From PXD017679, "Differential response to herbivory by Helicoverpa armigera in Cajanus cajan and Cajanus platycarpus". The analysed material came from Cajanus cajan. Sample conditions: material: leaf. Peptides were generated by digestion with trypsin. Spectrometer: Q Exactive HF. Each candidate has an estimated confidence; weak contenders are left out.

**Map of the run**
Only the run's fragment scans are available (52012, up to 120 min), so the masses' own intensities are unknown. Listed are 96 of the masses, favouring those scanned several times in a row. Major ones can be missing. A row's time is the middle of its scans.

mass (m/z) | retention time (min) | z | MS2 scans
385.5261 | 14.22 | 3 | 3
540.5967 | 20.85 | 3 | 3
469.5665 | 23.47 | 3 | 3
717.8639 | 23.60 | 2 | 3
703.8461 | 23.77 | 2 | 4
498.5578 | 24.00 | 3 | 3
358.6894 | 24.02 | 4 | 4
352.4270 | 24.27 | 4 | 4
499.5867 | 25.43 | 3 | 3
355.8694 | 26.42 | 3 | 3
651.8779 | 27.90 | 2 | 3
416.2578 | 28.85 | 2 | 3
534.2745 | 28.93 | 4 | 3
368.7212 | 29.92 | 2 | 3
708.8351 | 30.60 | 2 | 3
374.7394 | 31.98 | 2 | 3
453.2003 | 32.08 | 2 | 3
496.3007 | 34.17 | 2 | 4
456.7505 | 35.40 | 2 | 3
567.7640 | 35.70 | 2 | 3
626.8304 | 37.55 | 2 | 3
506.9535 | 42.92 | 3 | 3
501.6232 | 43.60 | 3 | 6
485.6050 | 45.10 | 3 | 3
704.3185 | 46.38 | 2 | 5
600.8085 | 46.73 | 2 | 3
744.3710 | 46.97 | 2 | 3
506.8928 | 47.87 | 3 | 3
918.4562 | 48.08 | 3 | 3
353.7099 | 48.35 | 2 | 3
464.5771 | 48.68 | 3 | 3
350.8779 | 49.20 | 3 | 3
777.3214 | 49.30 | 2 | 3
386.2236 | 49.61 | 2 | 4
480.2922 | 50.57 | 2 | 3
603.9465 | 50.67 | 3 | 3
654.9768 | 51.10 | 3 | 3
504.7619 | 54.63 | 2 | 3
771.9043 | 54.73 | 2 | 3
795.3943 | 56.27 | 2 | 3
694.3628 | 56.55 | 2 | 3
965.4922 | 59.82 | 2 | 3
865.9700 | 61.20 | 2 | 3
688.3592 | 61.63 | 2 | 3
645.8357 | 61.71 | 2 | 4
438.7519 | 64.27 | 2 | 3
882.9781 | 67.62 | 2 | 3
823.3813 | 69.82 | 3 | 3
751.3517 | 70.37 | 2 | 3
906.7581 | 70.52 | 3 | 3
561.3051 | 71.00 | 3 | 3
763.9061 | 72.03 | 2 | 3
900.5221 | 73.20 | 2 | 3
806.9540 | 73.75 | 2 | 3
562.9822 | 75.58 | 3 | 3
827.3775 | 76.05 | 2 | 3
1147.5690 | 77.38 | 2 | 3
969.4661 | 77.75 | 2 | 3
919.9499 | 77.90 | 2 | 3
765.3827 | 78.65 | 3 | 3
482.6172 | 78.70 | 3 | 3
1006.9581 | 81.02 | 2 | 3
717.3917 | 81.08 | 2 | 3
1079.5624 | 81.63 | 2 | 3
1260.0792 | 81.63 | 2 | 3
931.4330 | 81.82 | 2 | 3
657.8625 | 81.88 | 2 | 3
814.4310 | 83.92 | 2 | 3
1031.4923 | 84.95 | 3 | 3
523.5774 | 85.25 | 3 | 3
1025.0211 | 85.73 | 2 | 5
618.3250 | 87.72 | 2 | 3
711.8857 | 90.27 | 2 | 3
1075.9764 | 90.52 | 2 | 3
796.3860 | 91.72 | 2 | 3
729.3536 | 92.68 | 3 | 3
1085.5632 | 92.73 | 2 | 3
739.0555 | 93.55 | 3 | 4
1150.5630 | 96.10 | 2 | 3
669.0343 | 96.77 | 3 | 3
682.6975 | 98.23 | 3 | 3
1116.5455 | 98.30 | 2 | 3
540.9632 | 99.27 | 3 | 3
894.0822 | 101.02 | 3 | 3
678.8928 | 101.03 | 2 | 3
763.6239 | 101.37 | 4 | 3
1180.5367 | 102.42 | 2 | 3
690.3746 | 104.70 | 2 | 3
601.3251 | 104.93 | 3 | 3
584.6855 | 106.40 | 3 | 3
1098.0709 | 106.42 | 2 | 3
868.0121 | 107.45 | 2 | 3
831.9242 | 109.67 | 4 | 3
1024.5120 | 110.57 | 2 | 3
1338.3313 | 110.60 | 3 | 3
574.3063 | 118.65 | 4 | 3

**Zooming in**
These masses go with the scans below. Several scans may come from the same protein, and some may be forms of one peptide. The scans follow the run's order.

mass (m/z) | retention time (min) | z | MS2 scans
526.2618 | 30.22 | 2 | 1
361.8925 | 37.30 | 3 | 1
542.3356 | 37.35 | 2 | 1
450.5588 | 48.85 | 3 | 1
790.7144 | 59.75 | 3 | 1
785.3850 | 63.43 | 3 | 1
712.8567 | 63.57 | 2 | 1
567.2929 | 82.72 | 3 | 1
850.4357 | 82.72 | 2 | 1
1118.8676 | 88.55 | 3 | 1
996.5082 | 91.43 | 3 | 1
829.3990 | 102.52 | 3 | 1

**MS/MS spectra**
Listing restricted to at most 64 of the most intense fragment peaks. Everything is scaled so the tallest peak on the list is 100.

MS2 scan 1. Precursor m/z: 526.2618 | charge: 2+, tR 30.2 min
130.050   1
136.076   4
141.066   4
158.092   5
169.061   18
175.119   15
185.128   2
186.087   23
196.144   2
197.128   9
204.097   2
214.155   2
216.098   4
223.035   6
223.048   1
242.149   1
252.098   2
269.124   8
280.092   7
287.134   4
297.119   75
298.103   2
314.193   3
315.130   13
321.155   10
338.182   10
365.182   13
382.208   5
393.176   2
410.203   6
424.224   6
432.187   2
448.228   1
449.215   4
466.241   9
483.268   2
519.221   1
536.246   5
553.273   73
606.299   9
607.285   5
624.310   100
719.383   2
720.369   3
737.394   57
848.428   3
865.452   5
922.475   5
Sequences that fit:
#1 EGQLASQYR - 99%
From: Formate dehydrogenase, mitochondrial (KK1_039437, A0A151R9F0)
Peak assignments: {"624.31": "y5", "297.12": "b3-H2O", "553.27": "y4", "737.39": "y6", "186.09": "internal-GQ", "169.06": "b2-H2O", "175.12": "y1", "315.13": "b3", "321.16": "y2-NH3", "338.18": "y2", "466.24": "y3", "606.30": "y5-H2O", "424.22": "y7-H2O 2+", "410.20": "b4-H2O", "865.45": "y7", "158.09": "y1-NH3", "536.25": "y4-NH3", "607.29": "y5-NH3", "922.48": "y8", "216.10": "internal-SQ", "287.13": "a3", "449.22": "y3-NH3", "136.08": "immonium Y", "848.43": "y7-NH3", "720.37": "y6-NH3", "719.38": "y6-H2O", "185.13": "internal-LA", "214.16": "internal-QL-CO", "298.10": "b3-NH3", "448.23": "y3-H2O", "242.15": "internal-QL"}

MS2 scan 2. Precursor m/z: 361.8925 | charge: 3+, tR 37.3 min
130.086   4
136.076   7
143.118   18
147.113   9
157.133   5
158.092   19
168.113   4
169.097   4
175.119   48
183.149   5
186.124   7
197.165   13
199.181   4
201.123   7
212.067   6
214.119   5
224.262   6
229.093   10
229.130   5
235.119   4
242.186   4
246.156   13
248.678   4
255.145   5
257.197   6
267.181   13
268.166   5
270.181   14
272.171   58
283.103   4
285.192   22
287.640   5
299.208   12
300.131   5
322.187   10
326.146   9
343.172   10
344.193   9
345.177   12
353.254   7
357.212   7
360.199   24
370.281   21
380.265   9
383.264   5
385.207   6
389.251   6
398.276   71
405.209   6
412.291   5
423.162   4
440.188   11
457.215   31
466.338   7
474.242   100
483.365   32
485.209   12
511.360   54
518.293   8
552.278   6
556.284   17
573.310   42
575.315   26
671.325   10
Sequences that fit:
#1 KGVLIVNNAR - 99%
From: Formate dehydrogenase, mitochondrial (KK1_039437, A0A151R9F0)
Peak assignments: {"474.24": "y4", "398.28": "b4", "511.36": "b5", "175.12": "y1", "573.31": "y5", "483.37": "a5", "457.22": "y4-NH3", "360.20": "y3", "285.19": "b3", "370.28": "a4", "158.09": "y1-NH3", "556.28": "y5-NH3", "270.18": "internal-GVL", "267.18": "b3-H2O", "246.16": "y2", "229.09": "internal-NN", "343.17": "y3-NH3", "380.27": "b4-H2O", "186.12": "b2", "257.20": "a3", "229.13": "y2-NH3", "300.13": "internal-NNA", "383.26": "internal-GVLI", "214.12": "internal-VN", "268.17": "b3-NH3", "168.11": "b2-H2O", "169.10": "b2-NH3"}

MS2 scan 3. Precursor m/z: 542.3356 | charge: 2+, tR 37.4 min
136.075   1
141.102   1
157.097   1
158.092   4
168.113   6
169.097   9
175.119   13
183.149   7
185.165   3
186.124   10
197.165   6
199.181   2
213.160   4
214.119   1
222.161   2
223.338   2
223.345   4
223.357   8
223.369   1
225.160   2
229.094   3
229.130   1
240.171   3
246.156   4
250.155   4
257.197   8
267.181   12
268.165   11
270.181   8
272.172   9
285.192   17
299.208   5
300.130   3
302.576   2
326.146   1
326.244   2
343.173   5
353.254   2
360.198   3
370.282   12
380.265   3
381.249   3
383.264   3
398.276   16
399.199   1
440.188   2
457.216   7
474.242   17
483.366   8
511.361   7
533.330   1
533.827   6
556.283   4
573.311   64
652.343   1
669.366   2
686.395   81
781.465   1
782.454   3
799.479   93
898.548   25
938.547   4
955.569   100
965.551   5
Same neutral mass as scan 2, in a different charge state and at about the same time. Recurring here: scan 2's b3, b4, b5, y1, y2, y3, y4 and y5.
Sequences that fit:
#1 KGVLIVNNAR - 99%
From: Formate dehydrogenase, mitochondrial (KK1_039437, A0A151R9F0)
Peak assignments: {"955.57": "y9", "799.48": "y7", "686.40": "y6", "573.31": "y5", "898.55": "y8", "285.19": "b3", "474.24": "y4", "398.28": "b4", "175.12": "y1", "370.28": "a4", "267.18": "b3-H2O", "268.17": "b3-NH3", "186.12": "b2", "169.10": "b2-NH3", "270.18": "internal-GVL", "257.20": "a3", "483.37": "a5", "511.36": "b5", "457.22": "y4-NH3", "533.83": "p-NH3 2+", "168.11": "b2-H2O", "343.17": "y3-NH3", "158.09": "y1-NH3", "938.55": "y9-NH3", "556.28": "y5-NH3", "213.16": "internal-VL", "246.16": "y2", "383.26": "internal-GVLI", "185.17": "internal-VL-CO", "381.25": "b4-NH3", "229.09": "internal-NN", "380.27": "b4-H2O", "782.45": "y7-NH3", "360.20": "y3", "300.13": "internal-NNA", "669.37": "y6-NH3", "326.24": "internal-VLI", "399.20": "internal-VNNA", "157.10": "internal-GV", "214.12": "internal-VN", "533.33": "p-H2O 2+", "229.13": "y2-NH3"}

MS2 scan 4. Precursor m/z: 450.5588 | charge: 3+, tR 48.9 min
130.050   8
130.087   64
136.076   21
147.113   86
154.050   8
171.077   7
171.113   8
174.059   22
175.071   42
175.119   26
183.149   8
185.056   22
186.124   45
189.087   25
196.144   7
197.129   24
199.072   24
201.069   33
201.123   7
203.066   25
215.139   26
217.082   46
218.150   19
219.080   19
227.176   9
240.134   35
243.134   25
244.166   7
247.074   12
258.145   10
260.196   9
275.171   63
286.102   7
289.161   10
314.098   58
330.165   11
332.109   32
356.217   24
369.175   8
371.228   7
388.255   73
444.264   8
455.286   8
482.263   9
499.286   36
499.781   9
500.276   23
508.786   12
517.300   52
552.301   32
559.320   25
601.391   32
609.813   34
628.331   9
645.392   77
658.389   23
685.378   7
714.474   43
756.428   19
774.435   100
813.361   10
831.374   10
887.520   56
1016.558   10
Sequences that fit:
#1 MDSELEKEIGAK - 99%
From: Formate dehydrogenase, mitochondrial (KK1_039437, A0A151R9F0)
Peak assignments: {"774.44": "y7", "147.11": "y1", "645.39": "y6", "388.26": "y4", "130.09": "y1-NH3", "275.17": "y3", "314.10": "internal-DSE-H2O", "887.52": "y8", "517.30": "y5", "217.08": "internal-SE", "175.07": "internal-DS-CO", "499.29": "y5-H2O", "609.81": "y11 2+", "552.30": "y10 2+", "332.11": "internal-DSE", "215.14": "internal-EL-CO", "203.07": "internal-DS", "243.13": "internal-EL", "189.09": "internal-SE-CO", "199.07": "internal-SE-H2O", "500.28": "y5-NH3", "185.06": "internal-DS-H2O", "219.08": "a2", "218.15": "y2", "756.43": "y7-H2O", "508.79": "y9 2+", "247.07": "b2", "330.17": "internal-SEL", "258.15": "y3-NH3", "1016.56": "y9", "499.78": "y9-H2O 2+", "444.26": "y8 2+", "171.11": "internal-IG", "201.12": "y2-NH3", "371.23": "y4-NH3"}

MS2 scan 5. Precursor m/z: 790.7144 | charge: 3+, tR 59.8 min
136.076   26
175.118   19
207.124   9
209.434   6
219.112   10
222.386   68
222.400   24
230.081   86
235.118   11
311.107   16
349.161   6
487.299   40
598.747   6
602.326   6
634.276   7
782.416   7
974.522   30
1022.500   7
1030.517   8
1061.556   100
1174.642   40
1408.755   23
Sequences that fit:
#1 YM(+15.99)PNHAMTPHISGTTIDAQLR - 90%
From: Formate dehydrogenase, mitochondrial (KK1_039437, A0A151R9F0)
Peak assignments: {"1061.56": "y10", "1174.64": "y11", "487.30": "y4", "974.52": "y9", "136.08": "immonium Y", "1408.76": "y13", "175.12": "y1", "311.11": "b2", "235.12": "internal-PH", "207.12": "internal-PH-CO", "1030.52": "y19 2+", "598.75": "b10 2+", "602.33": "y5", "349.16": "internal-PNH"}

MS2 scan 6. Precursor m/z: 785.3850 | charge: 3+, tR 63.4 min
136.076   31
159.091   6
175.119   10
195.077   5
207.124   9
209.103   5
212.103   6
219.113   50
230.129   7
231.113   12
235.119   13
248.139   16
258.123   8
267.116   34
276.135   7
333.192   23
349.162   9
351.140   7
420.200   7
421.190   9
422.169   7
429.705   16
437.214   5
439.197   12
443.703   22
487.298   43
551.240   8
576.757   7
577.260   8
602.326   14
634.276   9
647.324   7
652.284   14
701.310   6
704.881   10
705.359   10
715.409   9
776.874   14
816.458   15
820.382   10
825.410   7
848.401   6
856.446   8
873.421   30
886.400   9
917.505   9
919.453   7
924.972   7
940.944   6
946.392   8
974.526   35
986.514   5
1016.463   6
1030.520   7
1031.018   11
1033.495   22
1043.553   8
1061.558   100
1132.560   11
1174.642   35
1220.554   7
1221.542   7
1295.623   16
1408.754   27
Relative to scan 5, this peptide measures about 15.99 Da lighter. Recurring here: scan 5's y1, y4, y5, y9, y10, y11, y13 and y19 2+.
Sequences that fit:
#1 YMPNHAMTPHISGTTIDAQLR - 99%
From: Formate dehydrogenase, mitochondrial (KK1_039437, A0A151R9F0)
Peak assignments: {"1061.56": "y10", "487.30": "y4", "1174.64": "y11", "974.53": "y9", "267.12": "a2", "136.08": "immonium Y", "1408.75": "y13", "816.46": "y7", "652.28": "internal-PNHAMT", "602.33": "y5", "235.12": "internal-PH", "1031.02": "y19 2+ iso1", "175.12": "y1", "704.88": "y13 2+", "917.51": "y8", "349.16": "internal-PNH", "207.12": "internal-PH-CO", "715.41": "y6", "1043.55": "y10-H2O", "946.39": "b8", "856.45": "y16 2+", "551.24": "internal-PNHAM", "1030.52": "y19 2+", "924.97": "y17 2+", "420.20": "internal-PNHA", "212.10": "internal-PN", "209.10": "internal-HA"}
Looks chimeric with: QFYVNVDKEDWK (2+), giving b2 276.14, y2 333.19, b3 439.20, y4 577.26, y5 705.36, y6 820.38, y7 919.45, y8 1033.50, y9 1132.56, y10 1295.62

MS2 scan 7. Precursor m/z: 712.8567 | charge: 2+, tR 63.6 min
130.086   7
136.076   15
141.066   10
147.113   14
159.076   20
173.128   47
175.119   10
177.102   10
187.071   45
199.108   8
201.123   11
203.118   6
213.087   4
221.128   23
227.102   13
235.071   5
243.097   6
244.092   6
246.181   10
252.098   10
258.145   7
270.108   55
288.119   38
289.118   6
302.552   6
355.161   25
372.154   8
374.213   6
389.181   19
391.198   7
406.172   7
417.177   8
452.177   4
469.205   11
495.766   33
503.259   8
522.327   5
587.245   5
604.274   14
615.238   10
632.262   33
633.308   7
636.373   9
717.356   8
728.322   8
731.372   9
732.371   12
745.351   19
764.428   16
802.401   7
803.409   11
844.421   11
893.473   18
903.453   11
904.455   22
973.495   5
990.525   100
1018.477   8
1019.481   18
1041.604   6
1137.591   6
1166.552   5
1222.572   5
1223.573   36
Sequences that fit:
#1 GETFPEQNYIVK - 99%
From: Formate dehydrogenase, mitochondrial (KK1_039437, A0A151R9F0)
Peak assignments: {"990.53": "y8", "270.11": "b3-H2O", "187.07": "b2", "288.12": "b3", "495.77": "y8 2+", "355.16": "internal-PEQ", "159.08": "a2", "745.35": "internal-PEQNYI", "893.47": "y7", "764.43": "y6", "136.08": "immonium Y", "147.11": "y1", "227.10": "internal-PE", "469.21": "internal-PEQN", "246.18": "y2", "636.37": "y5", "417.18": "b4-H2O", "199.11": "internal-PE-CO", "372.15": "internal-EQN", "406.17": "internal-QNY", "391.20": "internal-NYI", "130.09": "y1-NH3", "1137.59": "y9", "522.33": "y4", "973.50": "y8-NH3"}

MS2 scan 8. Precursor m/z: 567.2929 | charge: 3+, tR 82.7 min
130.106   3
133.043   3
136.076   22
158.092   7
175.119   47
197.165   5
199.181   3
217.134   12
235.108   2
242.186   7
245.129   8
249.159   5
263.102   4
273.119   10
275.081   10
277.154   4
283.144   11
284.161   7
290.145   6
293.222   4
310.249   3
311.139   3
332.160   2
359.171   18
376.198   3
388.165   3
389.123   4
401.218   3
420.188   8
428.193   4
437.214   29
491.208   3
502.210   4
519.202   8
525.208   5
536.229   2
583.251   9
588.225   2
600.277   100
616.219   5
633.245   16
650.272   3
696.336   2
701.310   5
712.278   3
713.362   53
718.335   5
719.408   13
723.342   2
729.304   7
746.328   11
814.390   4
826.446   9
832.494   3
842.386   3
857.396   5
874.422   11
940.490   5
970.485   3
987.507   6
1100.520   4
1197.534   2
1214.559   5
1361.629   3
Sequences that fit:
#1 LKPFNC(+57.02)NLLYFDR - 99%
From: Formate dehydrogenase, mitochondrial (KK1_039437, A0A151R9F0)
Peak assignments: {"600.28": "y4", "713.36": "y5", "175.12": "y1", "437.21": "y3", "136.08": "immonium Y", "359.17": "internal-PFN", "633.25": "internal-PFNC(+57.02)N", "217.13": "internal-PF-CO", "283.14": "internal-YF-CO", "874.42": "b7", "746.33": "internal-PFNC(+57.02)NL", "275.08": "internal-NC(+57.02)", "273.12": "y2-NH3", "826.45": "y6", "583.25": "y4-NH3", "420.19": "y3-NH3", "519.20": "internal-PFNC(+57.02)", "245.13": "internal-PF", "242.19": "b2", "158.09": "y1-NH3", "290.15": "y2", "987.51": "b8", "1214.56": "y9", "249.16": "internal-LY-CO", "857.40": "b7-NH3", "940.49": "y7", "277.15": "internal-LY", "263.10": "internal-FD", "1100.52": "y8", "502.21": "internal-NC(+57.02)NL", "389.12": "internal-NC(+57.02)N", "1361.63": "y10", "311.14": "internal-YF", "388.17": "internal-C(+57.02)NL", "133.04": "immonium C(cam)", "970.49": "b8-NH3", "1197.53": "y9-NH3", "696.34": "y5-NH3", "235.11": "internal-FD-CO"}

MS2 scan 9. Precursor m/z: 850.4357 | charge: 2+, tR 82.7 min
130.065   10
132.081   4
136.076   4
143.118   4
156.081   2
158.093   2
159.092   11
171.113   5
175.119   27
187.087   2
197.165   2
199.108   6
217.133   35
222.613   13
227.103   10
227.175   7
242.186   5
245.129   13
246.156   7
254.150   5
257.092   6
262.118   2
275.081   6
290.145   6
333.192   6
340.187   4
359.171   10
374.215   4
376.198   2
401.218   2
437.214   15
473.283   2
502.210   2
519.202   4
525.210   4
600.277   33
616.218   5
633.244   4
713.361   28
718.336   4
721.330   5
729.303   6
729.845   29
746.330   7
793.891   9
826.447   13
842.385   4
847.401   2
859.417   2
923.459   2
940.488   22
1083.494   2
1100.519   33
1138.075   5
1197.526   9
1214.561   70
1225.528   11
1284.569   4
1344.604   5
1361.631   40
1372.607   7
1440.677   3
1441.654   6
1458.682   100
The same neutral mass as scan 8, in a different charge state and at about the same time. Recurring here: scan 8's y3, y4, y5, y6, y7, y8, y9 and y10.
Sequences that fit:
#1 LKPFNC(+57.02)NLLYFDR - 99%
From: Formate dehydrogenase, mitochondrial (KK1_039437, A0A151R9F0)
Peak assignments: {"1458.68": "y11", "1214.56": "y9", "1361.63": "y10", "217.13": "internal-PF-CO", "1100.52": "y8", "600.28": "y4", "729.85": "y11 2+", "713.36": "y5", "175.12": "y1", "940.49": "y7", "437.21": "y3", "826.45": "y6", "245.13": "internal-PF", "359.17": "internal-PFN", "793.89": "y12 2+", "1197.53": "y9-NH3", "746.33": "internal-PFNC(+57.02)NL", "227.18": "internal-LL", "290.15": "y2", "1441.65": "y11-NH3", "275.08": "internal-NC(+57.02)", "721.33": "y11-NH3 2+", "1344.60": "y10-NH3", "242.19": "b2", "633.24": "internal-PFNC(+57.02)N", "136.08": "immonium Y", "519.20": "internal-PFNC(+57.02)", "1440.68": "y11-H2O", "502.21": "internal-NC(+57.02)NL", "262.12": "internal-FN", "1083.49": "y8-NH3", "923.46": "y7-NH3", "158.09": "y1-NH3"}

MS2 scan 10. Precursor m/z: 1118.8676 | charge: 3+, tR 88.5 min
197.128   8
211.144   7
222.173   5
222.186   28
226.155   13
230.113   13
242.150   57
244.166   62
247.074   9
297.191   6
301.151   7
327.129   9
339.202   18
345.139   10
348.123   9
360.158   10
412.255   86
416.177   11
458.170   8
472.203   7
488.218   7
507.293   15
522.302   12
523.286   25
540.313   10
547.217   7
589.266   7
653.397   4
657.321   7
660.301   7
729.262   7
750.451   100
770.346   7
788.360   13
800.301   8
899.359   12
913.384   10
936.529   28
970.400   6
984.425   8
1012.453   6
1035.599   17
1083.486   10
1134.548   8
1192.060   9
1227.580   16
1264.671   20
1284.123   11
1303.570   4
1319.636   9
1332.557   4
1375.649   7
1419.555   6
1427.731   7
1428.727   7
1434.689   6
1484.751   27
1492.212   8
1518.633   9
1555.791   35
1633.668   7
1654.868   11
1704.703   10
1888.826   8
Sequences that fit:
#1 GAIMDTQALADAC(+57.02)TSGHVAGYGGDVWPIQPAPK - 99%
From: Formate dehydrogenase, mitochondrial (KK1_039437, A0A151R9F0)
Peak assignments: {"750.45": "y7", "412.26": "y4", "244.17": "y2", "242.15": "b3", "1555.79": "y15", "936.53": "y8", "1484.75": "y14", "523.29": "y5-NH3", "1264.67": "y12", "339.20": "internal-PIQ", "1035.60": "y9", "1227.58": "y24 2+", "507.29": "internal-PIQPA", "788.36": "b8", "226.16": "y2-H2O", "230.11": "internal-TQ", "1654.87": "y16", "1284.12": "y25 2+", "416.18": "internal-DTQA", "540.31": "y5", "345.14": "internal-DTQ", "360.16": "internal-IMD", "348.12": "internal-MDT", "1319.64": "y26 2+", "327.13": "internal-DTQ-H2O", "1192.06": "y23 2+", "247.07": "internal-MD", "1134.55": "y22 2+", "211.14": "internal-PI", "488.22": "b5", "1428.73": "y13 iso1", "1427.73": "y13", "301.15": "internal-TQA", "589.27": "b6", "770.35": "b8-H2O", "297.19": "y3-H2O", "653.40": "y6"}

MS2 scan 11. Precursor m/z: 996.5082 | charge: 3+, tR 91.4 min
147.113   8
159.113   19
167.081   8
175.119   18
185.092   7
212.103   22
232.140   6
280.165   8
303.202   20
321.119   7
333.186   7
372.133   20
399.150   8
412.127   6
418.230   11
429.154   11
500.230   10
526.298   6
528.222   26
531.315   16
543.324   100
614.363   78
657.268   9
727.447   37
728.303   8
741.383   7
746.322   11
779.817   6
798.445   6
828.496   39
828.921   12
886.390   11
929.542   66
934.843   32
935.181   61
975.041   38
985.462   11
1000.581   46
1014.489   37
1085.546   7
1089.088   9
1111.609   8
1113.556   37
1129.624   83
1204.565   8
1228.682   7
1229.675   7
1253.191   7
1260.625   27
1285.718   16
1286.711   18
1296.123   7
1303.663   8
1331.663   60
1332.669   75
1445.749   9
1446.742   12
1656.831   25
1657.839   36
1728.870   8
Sequences that fit:
#1 KPPESQFAEVFAPNC(+57.02)GVEATTLAPITGR - 90%
From: Uncharacterized protein (KK1_032837, A0A151RSV4)
Peak assignments: {"543.32": "y5", "1129.62": "y11", "614.36": "y6", "1332.67": "b12 iso1", "929.54": "y9", "1331.66": "b12", "1000.58": "y10", "828.50": "y8", "1113.56": "b10", "727.45": "y7", "1014.49": "b9", "1657.84": "y16 iso1", "1260.63": "b11", "528.22": "internal-PNC(+57.02)GV", "1656.83": "y16", "212.10": "internal-PN", "372.13": "internal-PNC(+57.02)", "1286.71": "y13 iso1", "175.12": "y1", "1285.72": "y13", "1446.74": "y14 iso1", "828.92": "y16 2+", "429.15": "internal-PNC(+57.02)G", "985.46": "b18-H2O 2+", "1445.75": "y14", "657.27": "internal-PNC(+57.02)GVE", "1303.66": "a12", "1111.61": "y11-H2O", "333.19": "y3", "1229.68": "y12 iso1", "1228.68": "y12", "232.14": "y2", "526.30": "y5-NH3"}

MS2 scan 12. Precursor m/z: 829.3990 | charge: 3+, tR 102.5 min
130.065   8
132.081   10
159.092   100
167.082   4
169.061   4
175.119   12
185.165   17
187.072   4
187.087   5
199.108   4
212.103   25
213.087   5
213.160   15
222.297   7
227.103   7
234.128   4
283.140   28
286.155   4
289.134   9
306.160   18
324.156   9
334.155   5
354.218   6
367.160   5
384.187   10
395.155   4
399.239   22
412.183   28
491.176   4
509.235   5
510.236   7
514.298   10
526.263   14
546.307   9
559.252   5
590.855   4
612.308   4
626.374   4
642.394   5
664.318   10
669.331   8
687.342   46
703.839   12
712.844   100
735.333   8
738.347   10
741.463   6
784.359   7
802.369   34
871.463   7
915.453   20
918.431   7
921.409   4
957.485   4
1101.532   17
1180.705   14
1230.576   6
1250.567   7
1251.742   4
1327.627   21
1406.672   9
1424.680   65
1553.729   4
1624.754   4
Sequences that fit: unidentified
Part of the spectrum fits: EGVPTAVSHGLWLNIPDYDAPTQLVKPLER (4+), giving y1 175.12, b2 187.07, y4 514.30, y5 642.39, y6 741.46, y10 1180.71, y11 1251.74

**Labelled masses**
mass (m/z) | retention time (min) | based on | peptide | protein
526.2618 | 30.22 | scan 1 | EGQLASQYR | Formate dehydrogenase, mitochondrial (A0A151R9F0)
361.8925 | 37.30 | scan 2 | KGVLIVNNAR | Formate dehydrogenase, mitochondrial (A0A151R9F0)
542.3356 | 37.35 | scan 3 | KGVLIVNNAR | Formate dehydrogenase, mitochondrial (A0A151R9F0)
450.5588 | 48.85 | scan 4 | MDSELEKEIGAK | Formate dehydrogenase, mitochondrial (A0A151R9F0)
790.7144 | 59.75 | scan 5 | YM(+15.99)PNHAMTPHISGTTIDAQLR | Formate dehydrogenase, mitochondrial (A0A151R9F0)
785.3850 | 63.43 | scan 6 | YMPNHAMTPHISGTTIDAQLR | Formate dehydrogenase, mitochondrial (A0A151R9F0)
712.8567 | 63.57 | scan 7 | GETFPEQNYIVK | Formate dehydrogenase, mitochondrial (A0A151R9F0)
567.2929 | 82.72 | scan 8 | LKPFNC(+57.02)NLLYFDR | Formate dehydrogenase, mitochondrial (A0A151R9F0)
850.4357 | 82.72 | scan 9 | LKPFNC(+57.02)NLLYFDR | Formate dehydrogenase, mitochondrial (A0A151R9F0)
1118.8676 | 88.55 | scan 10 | GAIMDTQALADAC(+57.02)TSGHVAGYGGDVWPIQPAPK | Formate dehydrogenase, mitochondrial (A0A151R9F0)
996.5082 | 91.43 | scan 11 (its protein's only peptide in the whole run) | KPPESQFAEVFAPNC(+57.02)GVEATTLAPITGR | Uncharacterized protein (A0A151RSV4) (rests on one peptide)
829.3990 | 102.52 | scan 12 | not assigned | -

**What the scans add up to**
- Scans 1, 2, 3, 4, 5, 6, 7, 8, 9 and 10: 7 peptides of Formate dehydrogenase, mitochondrial (KK1_039437, A0A151R9F0). These scans cover residues 217-229, 232-243, 282-324, 330-350 and 365-385 of its 385 residues.